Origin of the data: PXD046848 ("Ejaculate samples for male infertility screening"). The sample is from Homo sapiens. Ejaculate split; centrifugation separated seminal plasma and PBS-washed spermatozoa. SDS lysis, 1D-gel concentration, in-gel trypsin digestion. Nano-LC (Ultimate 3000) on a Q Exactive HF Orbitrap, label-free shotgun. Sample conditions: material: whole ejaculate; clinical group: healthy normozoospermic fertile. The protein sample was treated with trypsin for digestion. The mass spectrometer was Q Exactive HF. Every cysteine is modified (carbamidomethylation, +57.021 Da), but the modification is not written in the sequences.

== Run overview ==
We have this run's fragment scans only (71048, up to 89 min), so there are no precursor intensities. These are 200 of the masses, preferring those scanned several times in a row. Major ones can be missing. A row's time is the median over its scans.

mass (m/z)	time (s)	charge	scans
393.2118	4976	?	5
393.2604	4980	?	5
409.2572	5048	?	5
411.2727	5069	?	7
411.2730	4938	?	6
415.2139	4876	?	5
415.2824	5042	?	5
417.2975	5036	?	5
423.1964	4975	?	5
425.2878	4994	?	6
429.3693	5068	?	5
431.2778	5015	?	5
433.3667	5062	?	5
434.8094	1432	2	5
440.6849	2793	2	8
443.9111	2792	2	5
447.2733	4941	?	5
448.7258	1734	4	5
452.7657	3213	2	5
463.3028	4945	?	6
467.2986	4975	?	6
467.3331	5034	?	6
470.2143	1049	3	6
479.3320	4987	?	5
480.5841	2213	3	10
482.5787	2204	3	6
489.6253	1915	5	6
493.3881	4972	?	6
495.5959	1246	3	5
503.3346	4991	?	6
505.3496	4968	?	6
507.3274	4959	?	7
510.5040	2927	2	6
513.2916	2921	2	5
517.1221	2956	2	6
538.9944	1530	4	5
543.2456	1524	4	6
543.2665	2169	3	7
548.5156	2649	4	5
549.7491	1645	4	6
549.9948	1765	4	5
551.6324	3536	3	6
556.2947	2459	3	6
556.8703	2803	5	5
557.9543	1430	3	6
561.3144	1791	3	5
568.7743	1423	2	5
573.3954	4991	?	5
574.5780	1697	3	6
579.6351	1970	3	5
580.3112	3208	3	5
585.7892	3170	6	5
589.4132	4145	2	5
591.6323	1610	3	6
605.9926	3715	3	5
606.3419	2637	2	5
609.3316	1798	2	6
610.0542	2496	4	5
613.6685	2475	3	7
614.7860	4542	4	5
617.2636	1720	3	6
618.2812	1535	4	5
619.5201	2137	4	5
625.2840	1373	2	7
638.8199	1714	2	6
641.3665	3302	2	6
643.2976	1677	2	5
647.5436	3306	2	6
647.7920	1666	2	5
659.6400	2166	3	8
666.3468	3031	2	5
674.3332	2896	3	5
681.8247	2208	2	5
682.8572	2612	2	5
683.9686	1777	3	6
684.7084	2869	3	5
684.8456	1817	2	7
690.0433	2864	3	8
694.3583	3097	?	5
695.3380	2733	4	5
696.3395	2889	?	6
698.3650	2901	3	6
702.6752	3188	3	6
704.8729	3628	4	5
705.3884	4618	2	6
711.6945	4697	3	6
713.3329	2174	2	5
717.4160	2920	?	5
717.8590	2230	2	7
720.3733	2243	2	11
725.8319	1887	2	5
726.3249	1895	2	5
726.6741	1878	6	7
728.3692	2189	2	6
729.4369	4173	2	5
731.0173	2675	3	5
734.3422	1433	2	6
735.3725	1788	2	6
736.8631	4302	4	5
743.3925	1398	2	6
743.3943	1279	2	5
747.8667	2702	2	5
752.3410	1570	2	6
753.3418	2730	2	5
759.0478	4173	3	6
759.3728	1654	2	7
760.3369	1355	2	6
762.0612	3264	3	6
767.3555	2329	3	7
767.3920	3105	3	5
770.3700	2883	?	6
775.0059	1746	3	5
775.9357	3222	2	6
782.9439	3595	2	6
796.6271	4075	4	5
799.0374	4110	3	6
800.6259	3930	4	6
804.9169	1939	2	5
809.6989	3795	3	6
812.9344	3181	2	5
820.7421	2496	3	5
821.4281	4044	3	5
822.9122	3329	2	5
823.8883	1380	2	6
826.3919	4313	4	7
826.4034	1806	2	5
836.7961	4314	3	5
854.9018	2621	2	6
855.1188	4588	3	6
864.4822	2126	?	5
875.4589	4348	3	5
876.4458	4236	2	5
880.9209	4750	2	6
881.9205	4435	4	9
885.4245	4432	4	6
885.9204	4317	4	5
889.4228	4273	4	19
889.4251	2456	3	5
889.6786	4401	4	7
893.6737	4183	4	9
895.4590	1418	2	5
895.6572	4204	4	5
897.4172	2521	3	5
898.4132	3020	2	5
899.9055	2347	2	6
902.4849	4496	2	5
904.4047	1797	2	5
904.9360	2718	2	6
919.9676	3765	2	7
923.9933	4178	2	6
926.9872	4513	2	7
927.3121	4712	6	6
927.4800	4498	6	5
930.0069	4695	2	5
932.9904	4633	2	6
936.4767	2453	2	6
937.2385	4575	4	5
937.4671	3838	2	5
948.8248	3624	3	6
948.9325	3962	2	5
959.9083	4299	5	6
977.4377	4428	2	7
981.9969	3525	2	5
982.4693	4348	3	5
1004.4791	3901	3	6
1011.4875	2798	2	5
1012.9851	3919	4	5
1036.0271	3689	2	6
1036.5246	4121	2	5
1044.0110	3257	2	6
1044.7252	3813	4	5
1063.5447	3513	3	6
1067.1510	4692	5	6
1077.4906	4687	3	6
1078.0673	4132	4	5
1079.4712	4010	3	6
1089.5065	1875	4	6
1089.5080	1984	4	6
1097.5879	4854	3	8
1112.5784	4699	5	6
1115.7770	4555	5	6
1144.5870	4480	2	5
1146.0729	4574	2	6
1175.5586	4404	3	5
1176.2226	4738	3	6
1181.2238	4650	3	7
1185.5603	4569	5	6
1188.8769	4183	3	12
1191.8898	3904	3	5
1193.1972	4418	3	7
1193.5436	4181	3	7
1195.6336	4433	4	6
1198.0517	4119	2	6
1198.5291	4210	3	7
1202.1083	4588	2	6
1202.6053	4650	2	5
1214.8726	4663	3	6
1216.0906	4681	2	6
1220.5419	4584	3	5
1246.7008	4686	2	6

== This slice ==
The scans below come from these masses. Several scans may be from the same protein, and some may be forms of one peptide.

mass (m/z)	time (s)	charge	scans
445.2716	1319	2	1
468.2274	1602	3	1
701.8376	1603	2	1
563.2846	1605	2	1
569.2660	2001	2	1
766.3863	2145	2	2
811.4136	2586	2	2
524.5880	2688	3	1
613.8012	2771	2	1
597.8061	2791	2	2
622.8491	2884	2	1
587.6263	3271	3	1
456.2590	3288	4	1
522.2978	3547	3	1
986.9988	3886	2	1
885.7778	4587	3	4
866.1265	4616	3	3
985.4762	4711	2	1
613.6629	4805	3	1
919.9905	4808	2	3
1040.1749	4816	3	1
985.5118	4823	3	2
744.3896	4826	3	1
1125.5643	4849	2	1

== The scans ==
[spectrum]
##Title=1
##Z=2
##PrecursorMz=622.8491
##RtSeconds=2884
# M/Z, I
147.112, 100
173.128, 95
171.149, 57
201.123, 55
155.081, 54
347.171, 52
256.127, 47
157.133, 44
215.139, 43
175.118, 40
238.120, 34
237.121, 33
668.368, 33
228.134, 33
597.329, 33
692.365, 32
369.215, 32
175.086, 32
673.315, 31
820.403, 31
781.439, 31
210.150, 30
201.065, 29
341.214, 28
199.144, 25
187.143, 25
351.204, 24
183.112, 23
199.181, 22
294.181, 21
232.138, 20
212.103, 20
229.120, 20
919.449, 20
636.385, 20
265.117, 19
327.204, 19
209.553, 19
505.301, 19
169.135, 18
What each peak is: none made
Assignment: none found

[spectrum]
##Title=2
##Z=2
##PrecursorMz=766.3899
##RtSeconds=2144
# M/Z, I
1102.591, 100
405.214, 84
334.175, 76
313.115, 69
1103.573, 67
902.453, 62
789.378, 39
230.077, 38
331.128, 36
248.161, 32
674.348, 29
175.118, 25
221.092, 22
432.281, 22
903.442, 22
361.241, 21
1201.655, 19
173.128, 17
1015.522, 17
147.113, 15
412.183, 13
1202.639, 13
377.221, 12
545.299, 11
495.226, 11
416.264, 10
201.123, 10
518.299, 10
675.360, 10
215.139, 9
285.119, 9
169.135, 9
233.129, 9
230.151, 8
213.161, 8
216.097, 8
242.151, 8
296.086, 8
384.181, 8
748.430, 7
What each peak is:
* 1102.591 = y9
* 313.115 = b3-H2O
* 902.453 = y7
* 789.378 = y6
* 230.077 = b2
* 331.128 = b3
* 674.348 = y5
* 175.118 = y1
* 1201.655 = y10
* 173.128 = TV-CO internal
* 1015.522 = y8
* 412.183 = b4-H2O
* 545.299 = y4
* 416.264 = y3
* 201.123 = TV internal
* 216.097 = NT internal
* 242.151 = QL internal
Assignment: DNTVSIIDEEQLR, 0.90

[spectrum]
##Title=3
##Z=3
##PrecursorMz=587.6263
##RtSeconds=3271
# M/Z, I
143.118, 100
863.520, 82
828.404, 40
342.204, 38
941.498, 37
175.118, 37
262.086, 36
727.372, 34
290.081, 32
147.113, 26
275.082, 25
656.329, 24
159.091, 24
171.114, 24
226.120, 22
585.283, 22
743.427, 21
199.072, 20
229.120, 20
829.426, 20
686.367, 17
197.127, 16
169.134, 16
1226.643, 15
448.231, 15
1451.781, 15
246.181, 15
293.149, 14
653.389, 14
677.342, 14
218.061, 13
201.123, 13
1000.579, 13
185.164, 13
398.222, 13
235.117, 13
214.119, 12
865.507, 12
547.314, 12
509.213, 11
What each peak is: none made
Assignment: unidentified

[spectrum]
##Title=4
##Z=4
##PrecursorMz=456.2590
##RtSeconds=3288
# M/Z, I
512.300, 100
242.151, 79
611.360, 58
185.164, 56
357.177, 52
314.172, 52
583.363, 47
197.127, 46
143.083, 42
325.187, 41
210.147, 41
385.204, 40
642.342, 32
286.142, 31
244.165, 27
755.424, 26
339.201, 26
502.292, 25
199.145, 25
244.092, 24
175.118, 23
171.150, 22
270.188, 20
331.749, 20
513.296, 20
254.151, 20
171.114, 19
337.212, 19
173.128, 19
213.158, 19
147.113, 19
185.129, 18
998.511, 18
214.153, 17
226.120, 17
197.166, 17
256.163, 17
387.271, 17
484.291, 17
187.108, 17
What each peak is: none made
Assignment: no peptide assigned

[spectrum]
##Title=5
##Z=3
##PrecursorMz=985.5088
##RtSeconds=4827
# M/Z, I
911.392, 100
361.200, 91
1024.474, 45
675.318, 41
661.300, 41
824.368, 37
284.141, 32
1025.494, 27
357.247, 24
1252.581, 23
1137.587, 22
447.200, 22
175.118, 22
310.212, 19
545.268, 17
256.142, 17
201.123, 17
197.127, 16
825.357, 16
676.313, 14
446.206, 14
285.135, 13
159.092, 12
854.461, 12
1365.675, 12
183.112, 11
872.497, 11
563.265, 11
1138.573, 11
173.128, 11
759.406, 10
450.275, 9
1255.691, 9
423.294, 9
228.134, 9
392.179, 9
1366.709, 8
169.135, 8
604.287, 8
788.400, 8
What each peak is:
* 911.392 = y7
* 361.200 = y2
* 1024.474 = y8
* 661.300 = y5
* 824.368 = y6
* 284.141 = PW internal
* 1252.581 = y10
* 1137.587 = y9
* 447.200 = y7-H2O^2+
* 175.118 = y1
* 310.212 = PVI internal
* 545.268 = b6-H2O
* 256.142 = PW-CO internal
* 201.123 = b2
* 197.127 = PV internal
* 159.092 = imm(W)
* 854.461 = b9-H2O
* 1365.675 = y11
* 183.112 = b2-H2O
* 872.497 = b9
* 173.128 = a2
* 759.406 = b8
* 423.294 = PVIL internal
* 392.179 = YLD internal
* 169.135 = PV-CO internal
* 604.287 = y4
* 788.400 = PWYLDL internal
Assignment: VTASGFPVILSAPWYLDLISYGQDWR, 0.99

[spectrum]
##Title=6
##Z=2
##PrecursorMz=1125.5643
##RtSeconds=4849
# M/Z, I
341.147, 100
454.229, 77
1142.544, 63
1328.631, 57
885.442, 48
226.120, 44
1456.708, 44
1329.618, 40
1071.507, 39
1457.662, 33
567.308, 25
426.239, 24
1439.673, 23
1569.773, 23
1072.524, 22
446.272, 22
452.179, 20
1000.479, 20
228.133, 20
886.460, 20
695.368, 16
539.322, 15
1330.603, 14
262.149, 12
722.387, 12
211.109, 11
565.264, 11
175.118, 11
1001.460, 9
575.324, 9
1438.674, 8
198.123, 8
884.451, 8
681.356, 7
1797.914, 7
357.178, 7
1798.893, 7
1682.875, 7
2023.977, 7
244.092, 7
What each peak is:
* 341.147 = PQD internal
* 454.229 = PQDL internal
* 1142.544 = y10
* 1328.631 = y11
* 885.442 = y7
* 226.120 = QP internal
* 1456.708 = y12
* 1071.507 = y9
* 1439.673 = y12-NH3
* 1569.773 = y13
* 446.272 = y4
* 1000.479 = y8
* 228.133 = b2
* 695.368 = PQDLIQ internal
* 262.149 = y2
* 722.387 = y6
* 211.109 = b2-NH3
* 175.118 = y1
* 575.324 = y5
* 1438.674 = y12-H2O
* 198.123 = QP-CO internal
* 681.356 = b6
* 1797.914 = y15
* 357.178 = QDL internal
* 1682.875 = y14
* 244.092 = QD internal
Assignment: VQPQDLIQWAADYFEALSR, 0.99

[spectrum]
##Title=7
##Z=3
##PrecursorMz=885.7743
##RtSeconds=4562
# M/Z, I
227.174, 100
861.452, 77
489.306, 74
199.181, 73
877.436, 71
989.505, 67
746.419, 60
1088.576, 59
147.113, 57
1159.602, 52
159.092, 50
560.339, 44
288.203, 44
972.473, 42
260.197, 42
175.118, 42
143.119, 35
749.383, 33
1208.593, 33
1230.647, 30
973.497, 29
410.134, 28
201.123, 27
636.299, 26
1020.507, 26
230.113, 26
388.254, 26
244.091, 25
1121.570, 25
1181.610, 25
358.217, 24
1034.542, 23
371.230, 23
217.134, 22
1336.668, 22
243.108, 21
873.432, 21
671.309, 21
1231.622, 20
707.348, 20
What each peak is:
* 227.174 = b2
* 861.452 = y7
* 489.306 = y4
* 199.181 = a2
* 989.505 = y8
* 746.419 = y6
* 1088.576 = y9
* 147.113 = y1
* 1159.602 = y10
* 159.092 = imm(W)
* 560.339 = y5
* 972.473 = y8-NH3
* 260.197 = y2
* 749.383 = b6
* 1230.647 = y11
* 636.299 = b5
* 230.113 = TQ internal
* 388.254 = y3
* 244.091 = QD internal
* 358.217 = b3
* 371.230 = y3-NH3
* 243.108 = NQ internal
Assignment: LLMYDIANQESFAAVQDWATQIK, 0.99

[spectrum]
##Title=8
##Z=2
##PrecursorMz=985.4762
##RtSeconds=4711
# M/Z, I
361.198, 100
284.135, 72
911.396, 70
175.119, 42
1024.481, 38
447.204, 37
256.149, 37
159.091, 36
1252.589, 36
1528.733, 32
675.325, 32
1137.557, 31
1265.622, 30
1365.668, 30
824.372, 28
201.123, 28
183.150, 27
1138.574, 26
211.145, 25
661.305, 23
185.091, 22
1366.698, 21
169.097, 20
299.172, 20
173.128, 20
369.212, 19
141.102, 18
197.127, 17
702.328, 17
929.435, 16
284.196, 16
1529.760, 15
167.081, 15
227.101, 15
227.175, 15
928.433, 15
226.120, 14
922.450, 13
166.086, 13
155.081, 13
Compared with scan 5, the neutral mass is about 984.57 Da lighter. The peaks in common include scan 5's y1, y2, y5, y6, y7, y8, y10 and y11.
What each peak is:
* 361.198 = y2
* 911.396 = y7
* 175.119 = y1
* 1024.481 = y8
* 447.204 = PWY internal
* 159.091 = imm(W)
* 1252.589 = y10
* 1528.733 = y12
* 1137.557 = y9
* 1365.668 = y11
* 824.372 = y6
* 201.123 = IS internal
* 661.305 = y5
* 169.097 = AP internal
* 173.128 = IS-CO internal
* 141.102 = AP-CO internal
* 227.175 = LI internal
Assignment: SAPWYLDLISYGQDWR, 0.99

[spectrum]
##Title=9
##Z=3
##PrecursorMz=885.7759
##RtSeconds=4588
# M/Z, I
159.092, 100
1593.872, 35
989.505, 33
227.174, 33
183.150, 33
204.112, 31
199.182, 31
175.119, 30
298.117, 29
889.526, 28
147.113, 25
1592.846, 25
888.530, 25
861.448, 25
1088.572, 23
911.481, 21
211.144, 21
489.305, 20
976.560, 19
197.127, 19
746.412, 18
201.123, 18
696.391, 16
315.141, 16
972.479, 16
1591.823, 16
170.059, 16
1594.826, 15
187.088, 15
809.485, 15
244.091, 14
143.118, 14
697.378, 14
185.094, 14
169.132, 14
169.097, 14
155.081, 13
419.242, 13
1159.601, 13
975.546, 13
Same precursor as scan 7 and at about the same time. The peaks in common include scan 7's b2, y1, y4, y6, y7, y8, y9 and y10.
What each peak is:
* 159.092 = imm(W)
* 989.505 = y8
* 227.174 = b2
* 199.182 = a2
* 147.113 = y1
* 861.448 = y7
* 1088.572 = y9
* 489.305 = y4
* 746.412 = y6
* 972.479 = y8-NH3
* 1159.601 = y10
Assignment: LLMYDIANQESFAAVQDWATQIK, 0.90

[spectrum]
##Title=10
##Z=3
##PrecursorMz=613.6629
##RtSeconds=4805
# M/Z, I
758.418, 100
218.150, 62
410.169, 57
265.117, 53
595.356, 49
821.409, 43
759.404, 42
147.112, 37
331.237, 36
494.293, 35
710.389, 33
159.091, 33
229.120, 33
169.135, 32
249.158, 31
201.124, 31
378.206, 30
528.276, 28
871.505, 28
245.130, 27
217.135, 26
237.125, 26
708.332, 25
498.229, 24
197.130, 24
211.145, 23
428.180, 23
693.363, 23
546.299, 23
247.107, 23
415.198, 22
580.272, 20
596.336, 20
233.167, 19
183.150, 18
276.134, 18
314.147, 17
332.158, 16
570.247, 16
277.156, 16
What each peak is:
* 758.418 = y6
* 218.150 = y2
* 410.169 = YTY-H2O internal
* 265.117 = YT internal
* 595.356 = y5
* 821.409 = b7
* 147.112 = y1
* 331.237 = y3
* 494.293 = y4
* 201.124 = y2-NH3
* 378.206 = LYT internal
* 528.276 = b5-H2O
* 871.505 = y7
* 245.130 = PF internal
* 217.135 = PF-CO internal
* 237.125 = YT-CO internal
* 708.332 = PFSTFQ internal
* 211.145 = b2
* 428.180 = YTY internal
* 693.363 = b6
* 546.299 = b5
* 247.107 = YT-H2O internal
* 183.150 = a2
* 276.134 = FQ internal
* 277.156 = LY internal
Assignment: IPFSTFQFLYTYIAK, 0.99

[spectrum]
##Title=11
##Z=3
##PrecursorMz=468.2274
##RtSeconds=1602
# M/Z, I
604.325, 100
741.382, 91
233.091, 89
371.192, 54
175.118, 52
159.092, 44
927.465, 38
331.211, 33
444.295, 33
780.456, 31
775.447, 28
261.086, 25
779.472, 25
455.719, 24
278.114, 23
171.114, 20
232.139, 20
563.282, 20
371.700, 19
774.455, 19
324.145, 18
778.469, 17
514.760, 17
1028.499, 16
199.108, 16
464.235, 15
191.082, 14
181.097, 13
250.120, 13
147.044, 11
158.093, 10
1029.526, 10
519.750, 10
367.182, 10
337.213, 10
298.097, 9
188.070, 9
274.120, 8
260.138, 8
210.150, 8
What each peak is:
* 604.325 = y5
* 741.382 = y6
* 371.192 = y6^2+
* 175.118 = y1
* 159.092 = imm(W)
* 927.465 = y7
* 331.211 = y3
* 444.295 = y4
* 261.086 = b2-NH3
* 455.719 = y7-NH3^2+
* 278.114 = b2
* 171.114 = PT-CO internal
* 232.139 = y2
* 563.282 = y9^2+
* 324.145 = WH internal
* 514.760 = y8^2+
* 1028.499 = y8
* 199.108 = PT internal
* 464.235 = y7^2+
* 181.097 = PT-H2O internal
* 250.120 = a2
* 158.093 = y1-NH3
* 298.097 = HC internal
* 274.120 = CI internal
Assignment: YNPTWHCIVGR, 0.99

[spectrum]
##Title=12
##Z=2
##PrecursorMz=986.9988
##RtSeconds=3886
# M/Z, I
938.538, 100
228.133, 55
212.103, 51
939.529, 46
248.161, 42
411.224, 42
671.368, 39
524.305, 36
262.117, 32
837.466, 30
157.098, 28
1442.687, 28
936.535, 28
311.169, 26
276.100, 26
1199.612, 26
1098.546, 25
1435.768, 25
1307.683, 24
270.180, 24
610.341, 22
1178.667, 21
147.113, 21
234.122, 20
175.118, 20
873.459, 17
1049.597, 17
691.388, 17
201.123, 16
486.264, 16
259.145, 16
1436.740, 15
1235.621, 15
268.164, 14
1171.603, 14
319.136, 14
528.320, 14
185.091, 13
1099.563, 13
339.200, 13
What each peak is:
* 938.538 = y8
* 248.161 = y2
* 411.224 = y3
* 671.368 = y5
* 524.305 = y4
* 262.117 = FGG internal
* 157.098 = b2
* 1442.687 = y13
* 1199.612 = y10
* 1098.546 = y9
* 270.180 = b3
* 147.113 = y1
* 268.164 = PGL internal
* 528.320 = PGLFL internal
Assignment: GVLNFGGETCPGLFLYTK, 0.99

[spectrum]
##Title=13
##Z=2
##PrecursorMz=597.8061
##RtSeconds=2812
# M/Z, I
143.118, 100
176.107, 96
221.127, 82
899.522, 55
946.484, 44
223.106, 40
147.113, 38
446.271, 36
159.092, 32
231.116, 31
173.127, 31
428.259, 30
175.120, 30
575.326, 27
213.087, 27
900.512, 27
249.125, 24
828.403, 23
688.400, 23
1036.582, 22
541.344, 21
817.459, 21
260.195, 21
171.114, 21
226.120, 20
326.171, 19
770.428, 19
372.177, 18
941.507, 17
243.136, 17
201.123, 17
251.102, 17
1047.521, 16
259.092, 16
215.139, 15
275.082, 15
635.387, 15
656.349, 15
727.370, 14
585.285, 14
What each peak is:
* 221.127 = a2
* 946.484 = y7
* 147.113 = y1
* 446.271 = y3
* 159.092 = imm(W)
* 231.116 = b2-H2O
* 575.326 = y4
* 249.125 = b2
* 688.400 = y5
* 817.459 = y6
* 260.195 = y2
* 372.177 = EEI internal
* 1047.521 = y8
Assignment: FTEEIEWLK, 0.99

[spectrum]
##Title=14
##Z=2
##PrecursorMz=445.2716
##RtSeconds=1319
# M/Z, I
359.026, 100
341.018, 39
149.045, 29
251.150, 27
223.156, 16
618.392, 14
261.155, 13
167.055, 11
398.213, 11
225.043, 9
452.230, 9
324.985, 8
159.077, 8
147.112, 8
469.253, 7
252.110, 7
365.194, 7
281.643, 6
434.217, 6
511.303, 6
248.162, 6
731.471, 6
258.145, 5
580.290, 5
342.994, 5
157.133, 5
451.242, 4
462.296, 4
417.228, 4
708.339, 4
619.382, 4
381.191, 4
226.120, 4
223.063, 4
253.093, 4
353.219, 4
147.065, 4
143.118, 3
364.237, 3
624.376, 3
What each peak is:
* 618.392 = y6
* 159.077 = b2
* 147.112 = y1
* 248.162 = y2
* 731.471 = y7
* 462.296 = y4
* 624.376 = b7-H2O
Assignment: SALGVTITK, 0.80

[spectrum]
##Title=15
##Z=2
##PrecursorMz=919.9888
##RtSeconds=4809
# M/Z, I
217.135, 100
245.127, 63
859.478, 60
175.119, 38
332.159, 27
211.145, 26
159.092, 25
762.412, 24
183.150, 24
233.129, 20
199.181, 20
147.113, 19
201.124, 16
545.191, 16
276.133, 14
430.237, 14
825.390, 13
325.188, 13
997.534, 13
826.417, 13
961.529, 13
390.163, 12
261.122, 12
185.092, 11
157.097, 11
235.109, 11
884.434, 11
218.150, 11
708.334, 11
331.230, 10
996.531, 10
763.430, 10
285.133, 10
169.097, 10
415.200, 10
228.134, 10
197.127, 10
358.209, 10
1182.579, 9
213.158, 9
Same neutral mass as scan 10, at another charge and at about the same time. The peaks in common include scan 10's b2, y1, y2 and y3.
What each peak is:
* 211.145 = b2
* 183.150 = a2
* 147.113 = y1
* 201.124 = y2-NH3
* 218.150 = y2
* 331.230 = y3
* 358.209 = b3
Assignment: IPFSTFQFLYTYIAK, 0.90

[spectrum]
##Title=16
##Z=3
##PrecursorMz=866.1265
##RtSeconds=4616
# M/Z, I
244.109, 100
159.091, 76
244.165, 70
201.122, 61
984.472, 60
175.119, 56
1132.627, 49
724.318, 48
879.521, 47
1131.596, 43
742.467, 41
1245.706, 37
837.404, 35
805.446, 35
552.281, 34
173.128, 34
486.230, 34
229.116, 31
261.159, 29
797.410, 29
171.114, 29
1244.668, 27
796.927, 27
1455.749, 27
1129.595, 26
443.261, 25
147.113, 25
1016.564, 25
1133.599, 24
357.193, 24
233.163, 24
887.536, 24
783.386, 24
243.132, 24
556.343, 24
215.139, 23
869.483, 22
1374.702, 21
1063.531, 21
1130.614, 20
What each peak is:
* 159.091 = imm(W)
* 201.122 = b2
* 175.119 = y1
* 879.521 = y7
* 742.467 = y6
* 173.128 = a2
* 796.927 = y13^2+
Assignment: LSLGTFQAWHGMQFLHNLILNR, 0.60
Likely also present: WGLEIDEALFLAGAPK (2+, m/z 865.46): y1 147.113, b2 244.109, y2 244.165, b3 357.193, y5 443.261, y6 556.343, y9 887.536, y11 1131.596

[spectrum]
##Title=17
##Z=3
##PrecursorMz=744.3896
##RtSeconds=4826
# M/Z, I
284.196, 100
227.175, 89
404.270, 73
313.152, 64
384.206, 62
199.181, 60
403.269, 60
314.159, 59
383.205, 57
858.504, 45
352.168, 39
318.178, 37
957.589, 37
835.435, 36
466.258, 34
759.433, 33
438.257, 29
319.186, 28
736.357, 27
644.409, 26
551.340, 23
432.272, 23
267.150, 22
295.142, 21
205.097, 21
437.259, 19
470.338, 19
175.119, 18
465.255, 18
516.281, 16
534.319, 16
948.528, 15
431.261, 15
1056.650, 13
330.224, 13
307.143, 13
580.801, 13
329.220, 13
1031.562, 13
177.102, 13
What each peak is:
* 383.205 = b4-H2O
* 470.338 = y4
* 465.255 = y8^2+
Assignment: MGVLDGVLM[+15.9949]ELQDCALPLLK, 0.25

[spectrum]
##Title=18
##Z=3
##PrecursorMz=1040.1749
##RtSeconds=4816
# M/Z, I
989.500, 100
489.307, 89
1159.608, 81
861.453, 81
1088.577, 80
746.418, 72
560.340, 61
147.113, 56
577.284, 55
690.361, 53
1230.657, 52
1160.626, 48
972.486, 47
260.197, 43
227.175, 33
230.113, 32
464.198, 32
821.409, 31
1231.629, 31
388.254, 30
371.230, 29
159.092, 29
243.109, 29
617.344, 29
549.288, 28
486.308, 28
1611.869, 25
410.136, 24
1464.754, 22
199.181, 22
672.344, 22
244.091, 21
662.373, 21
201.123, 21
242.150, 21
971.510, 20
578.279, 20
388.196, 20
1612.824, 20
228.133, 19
Relative to scan 9, this peptide measures about 463.20 Da heavier. Recurring here: that scan's y1, y4, y6, y7, y8, y9 and y10. Shifted by that mass: scan 9's b2 to 690.361 (b7 here).
What each peak is:
* 989.500 = y8
* 489.307 = y4
* 1159.608 = y10
* 861.453 = y7
* 1088.577 = y9
* 746.418 = y6
* 560.340 = y5
* 147.113 = y1
* 577.284 = b6
* 690.361 = b7
* 1230.657 = y11
* 972.486 = y8-NH3
* 260.197 = y2
* 227.175 = LL internal
* 230.113 = TQ internal
* 464.198 = b5
* 821.409 = b8
* 388.254 = y3
* 371.230 = y3-NH3
* 159.092 = imm(W)
* 243.109 = NQ internal
* 549.288 = a6
* 410.136 = MYD internal
* 1464.754 = y13
* 199.181 = LL-CO internal
* 672.344 = b7-H2O
* 662.373 = a7
* 242.150 = QI internal
* 971.510 = y8-H2O
* 228.133 = VQ internal
Assignment: GAMGFLLMYDIANQESFAAVQDWATQIK, 0.99

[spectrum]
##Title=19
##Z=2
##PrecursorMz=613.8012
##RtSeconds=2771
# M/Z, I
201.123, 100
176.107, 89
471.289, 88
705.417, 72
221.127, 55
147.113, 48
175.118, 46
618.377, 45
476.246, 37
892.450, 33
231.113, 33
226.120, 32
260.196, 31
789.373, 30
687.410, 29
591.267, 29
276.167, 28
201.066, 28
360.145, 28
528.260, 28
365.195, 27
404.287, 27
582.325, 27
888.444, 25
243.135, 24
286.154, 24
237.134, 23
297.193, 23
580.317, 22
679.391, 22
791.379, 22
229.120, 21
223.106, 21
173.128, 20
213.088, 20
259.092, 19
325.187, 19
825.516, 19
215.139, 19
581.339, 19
What each peak is: none made
Assignment: unassigned

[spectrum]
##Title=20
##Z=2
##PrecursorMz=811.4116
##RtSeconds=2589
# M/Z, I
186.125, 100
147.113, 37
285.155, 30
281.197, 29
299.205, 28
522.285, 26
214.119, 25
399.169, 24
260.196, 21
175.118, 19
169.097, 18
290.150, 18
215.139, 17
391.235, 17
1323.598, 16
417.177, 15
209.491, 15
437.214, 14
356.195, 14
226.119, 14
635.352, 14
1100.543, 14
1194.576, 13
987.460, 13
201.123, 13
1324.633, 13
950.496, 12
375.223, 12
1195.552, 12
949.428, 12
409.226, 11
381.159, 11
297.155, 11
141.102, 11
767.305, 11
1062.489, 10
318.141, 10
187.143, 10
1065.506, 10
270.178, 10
What each peak is:
* 186.125 = b2
* 147.113 = y1
* 281.197 = b3-H2O
* 299.205 = b3
* 522.285 = y4
* 260.196 = y2
* 169.097 = b2-NH3
* 391.235 = y3
* 1323.598 = y11
* 635.352 = y5
* 1100.543 = b10
* 1194.576 = y10
* 987.460 = b9
* 950.496 = y8
Assignment: GKIEEDSEVLMMIK, 0.99

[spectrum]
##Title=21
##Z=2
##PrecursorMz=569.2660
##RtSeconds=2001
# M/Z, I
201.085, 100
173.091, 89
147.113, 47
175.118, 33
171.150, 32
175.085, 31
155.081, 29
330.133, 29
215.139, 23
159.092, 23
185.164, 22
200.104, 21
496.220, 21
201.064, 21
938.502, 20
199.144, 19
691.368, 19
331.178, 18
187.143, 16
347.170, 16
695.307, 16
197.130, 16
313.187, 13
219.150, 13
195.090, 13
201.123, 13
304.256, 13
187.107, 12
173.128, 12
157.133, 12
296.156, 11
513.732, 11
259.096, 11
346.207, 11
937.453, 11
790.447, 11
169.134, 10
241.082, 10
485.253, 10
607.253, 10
What each peak is:
* 201.085 = b2
* 173.091 = a2
* 147.113 = y1
* 330.133 = b3
* 159.092 = imm(W)
* 496.220 = y3
* 347.170 = y2-H2O
* 695.307 = y5
* 313.187 = LAQ internal
* 937.453 = y7
* 607.253 = y4-NH3
Assignment: AEELAQMW[+31.9898]K, 0.80 or AEELAQM[+31.9898]WK, 0.10
The peaks do not settle the modification site.

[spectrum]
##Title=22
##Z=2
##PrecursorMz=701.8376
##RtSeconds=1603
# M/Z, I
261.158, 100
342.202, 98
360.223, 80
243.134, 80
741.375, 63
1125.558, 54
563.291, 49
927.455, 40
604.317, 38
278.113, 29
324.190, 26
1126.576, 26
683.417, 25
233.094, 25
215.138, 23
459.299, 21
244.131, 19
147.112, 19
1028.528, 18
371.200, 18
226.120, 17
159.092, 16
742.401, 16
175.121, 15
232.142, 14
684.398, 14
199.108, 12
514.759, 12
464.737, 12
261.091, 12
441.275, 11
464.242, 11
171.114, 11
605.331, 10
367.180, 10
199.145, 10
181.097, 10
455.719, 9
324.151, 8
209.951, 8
The same neutral mass as scan 11, at another charge and at about the same time. Shared peaks include that scan's y2, y5, y6, y6^2+, y7, y7^2+, y8^2+ and y9^2+.
What each peak is:
* 741.375 = y6
* 1125.558 = y9
* 563.291 = y9^2+
* 927.455 = y7
* 604.317 = y5
* 278.113 = b2
* 1028.528 = y8
* 371.200 = y6^2+
* 159.092 = imm(W)
* 175.121 = y1
* 232.142 = y2
* 514.759 = y8^2+
* 261.091 = b2-NH3
* 464.242 = y7^2+
* 455.719 = y7-NH3^2+
Assignment: YNPTWHCIVGR, 0.99

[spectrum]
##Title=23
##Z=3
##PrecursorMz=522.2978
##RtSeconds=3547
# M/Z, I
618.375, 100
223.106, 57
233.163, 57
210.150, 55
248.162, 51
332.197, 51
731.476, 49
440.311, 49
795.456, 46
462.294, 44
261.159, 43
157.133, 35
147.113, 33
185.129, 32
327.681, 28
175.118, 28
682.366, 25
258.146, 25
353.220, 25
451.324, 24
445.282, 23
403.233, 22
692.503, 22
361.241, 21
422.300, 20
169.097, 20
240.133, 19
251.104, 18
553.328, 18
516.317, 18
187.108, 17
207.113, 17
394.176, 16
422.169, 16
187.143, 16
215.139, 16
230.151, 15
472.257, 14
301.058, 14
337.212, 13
What each peak is:
* 618.375 = y6
* 233.163 = a2
* 248.162 = y2
* 332.197 = b3
* 731.476 = y7
* 462.294 = y4
* 261.159 = b2
* 157.133 = LA-CO internal
* 147.113 = y1
* 185.129 = LA internal
* 258.146 = GVT internal
* 445.282 = b4
* 361.241 = y3
* 240.133 = GVT-H2O internal
* 516.317 = b5
* 187.143 = TI-CO internal
* 215.139 = TI internal
* 230.151 = y2-H2O
Assignment: FLALACSALGVTITK, 0.99

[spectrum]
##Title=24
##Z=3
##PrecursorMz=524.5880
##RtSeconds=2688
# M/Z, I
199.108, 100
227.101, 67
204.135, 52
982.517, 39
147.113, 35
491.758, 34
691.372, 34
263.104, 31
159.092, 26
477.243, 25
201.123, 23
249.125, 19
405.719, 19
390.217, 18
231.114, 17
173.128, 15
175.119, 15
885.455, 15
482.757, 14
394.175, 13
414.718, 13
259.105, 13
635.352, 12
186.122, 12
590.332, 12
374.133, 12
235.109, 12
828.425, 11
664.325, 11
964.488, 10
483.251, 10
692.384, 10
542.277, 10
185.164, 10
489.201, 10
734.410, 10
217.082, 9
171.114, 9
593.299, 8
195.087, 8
What each peak is:
* 199.108 = a2
* 227.101 = b2
* 204.135 = y2
* 982.517 = y9
* 147.113 = y1
* 491.758 = y9^2+
* 691.372 = y6
* 263.104 = FD internal
* 159.092 = imm(W)
* 477.243 = y4
* 201.123 = LS internal
* 405.719 = y7-H2O^2+
* 390.217 = y3
* 173.128 = LS-CO internal
* 885.455 = y8
* 482.757 = y9-H2O^2+
* 414.718 = y7^2+
* 186.122 = y2-H2O
* 590.332 = y5
* 235.109 = FD-CO internal
* 828.425 = y7
* 664.325 = y12-H2O^2+
* 964.488 = y9-H2O
* 483.251 = y9-NH3^2+
* 542.277 = y10^2+
* 489.201 = b4
* 217.082 = DT internal
* 593.299 = PGHTLS internal
* 195.087 = GH internal
Assignment: PEFDTPGHTLSWGK, 0.99

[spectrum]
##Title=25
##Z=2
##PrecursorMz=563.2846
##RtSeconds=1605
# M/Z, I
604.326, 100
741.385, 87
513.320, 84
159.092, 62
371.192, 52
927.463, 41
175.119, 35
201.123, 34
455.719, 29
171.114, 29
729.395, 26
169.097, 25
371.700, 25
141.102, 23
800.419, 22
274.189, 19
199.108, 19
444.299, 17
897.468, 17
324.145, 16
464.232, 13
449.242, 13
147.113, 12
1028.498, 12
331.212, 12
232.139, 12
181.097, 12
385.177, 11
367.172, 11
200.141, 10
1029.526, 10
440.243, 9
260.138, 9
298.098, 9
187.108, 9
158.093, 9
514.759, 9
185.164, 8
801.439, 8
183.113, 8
Against scan 11, the neutral mass is about 277.11 Da lighter. The peaks in common include that scan's y4, y5, y6, y6^2+, y7, y7^2+, y8 and y8^2+.
What each peak is:
* 604.326 = y5
* 741.385 = y6
* 159.092 = imm(W)
* 371.192 = y6^2+
* 927.463 = y7
* 175.119 = y1
* 455.719 = y7-NH3^2+
* 171.114 = a2
* 199.108 = b2
* 444.299 = y4
* 324.145 = WH internal
* 464.232 = y7^2+
* 1028.498 = y8
* 331.212 = y3
* 232.139 = y2
* 181.097 = b2-H2O
* 367.172 = b3-H2O
* 298.098 = HC internal
* 158.093 = y1-NH3
* 514.759 = y8^2+
Assignment: PTWHCIVGR, 0.99

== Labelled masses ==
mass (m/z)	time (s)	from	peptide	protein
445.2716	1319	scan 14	SALGVTITK (uncertain)	ROPN1 (or a close relative), if the peptide is right
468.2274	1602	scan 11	YNPTWHCIVGR	DYNLL2 (or a close relative)
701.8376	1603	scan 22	YNPTWHCIVGR	DYNLL2 (or a close relative)
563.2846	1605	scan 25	PTWHCIVGR	DYNLL2 (or a close relative)
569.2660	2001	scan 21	AEELAQMW[+31.9898]K (site uncertain)	ROPN1 (or a close relative)
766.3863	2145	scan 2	DNTVSIIDEEQLR	CYLC2
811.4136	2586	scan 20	GKIEEDSEVLMMIK	CUTA
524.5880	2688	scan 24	PEFDTPGHTLSWGK	HEXB
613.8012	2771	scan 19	no label	-
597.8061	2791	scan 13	FTEEIEWLK	ROPN1 (or a close relative)
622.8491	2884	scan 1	no label	-
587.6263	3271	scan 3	no label	-
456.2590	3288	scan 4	no label	-
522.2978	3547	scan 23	FLALACSALGVTITK	ROPN1 (or a close relative)
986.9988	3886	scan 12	GVLNFGGETCPGLFLYTK	PRSS54
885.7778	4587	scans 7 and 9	LLMYDIANQESFAAVQDWATQIK	RAB3D
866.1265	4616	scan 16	LSLGTFQAWHGMQFLHNLILNR (uncertain)	LRRC37B, if the peptide is right
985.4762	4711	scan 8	SAPWYLDLISYGQDWR	HEXB
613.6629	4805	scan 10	IPFSTFQFLYTYIAK	ROPN1
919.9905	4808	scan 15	IPFSTFQFLYTYIAK	ROPN1
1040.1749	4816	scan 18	GAMGFLLMYDIANQESFAAVQDWATQIK	RAB3D
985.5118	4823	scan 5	VTASGFPVILSAPWYLDLISYGQDWR	HEXB
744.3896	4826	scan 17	MGVLDGVLM[+15.9949]ELQDCALPLLK (only a guess)	MDH1, if the peptide is right
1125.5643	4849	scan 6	VQPQDLIQWAADYFEALSR	ROPN1

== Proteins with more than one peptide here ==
- Scans 5, 8 and 24: 3 peptides of Beta-hexosaminidase subunit beta (HEXB, P07686). These scans cover residues 287-300 and 436-461 of its 556 residues.
- Scans 6, 10, 13, 15, 21 and 23: 5 peptides of Ropporin-1A (ROPN1, Q9HAT0). These scans cover residues 28-46, 87-95, 113-136 and 156-170 of its 212 residues. 3 of the peptides could also come from a close relative. Scan 14 may belong here too.
- Scans 7, 9 and 18: 2 peptides of Ras-related protein Rab-3D (RAB3D, O95716). These scans cover residues 94-121 of its 219 residues.
- Scans 11, 22 and 25: 2 peptides of Dynein light chain 2, cytoplasmic (DYNLL2, Q96FJ2). These scans cover residues 50-60 of its 89 residues. Each could also come from a close relative.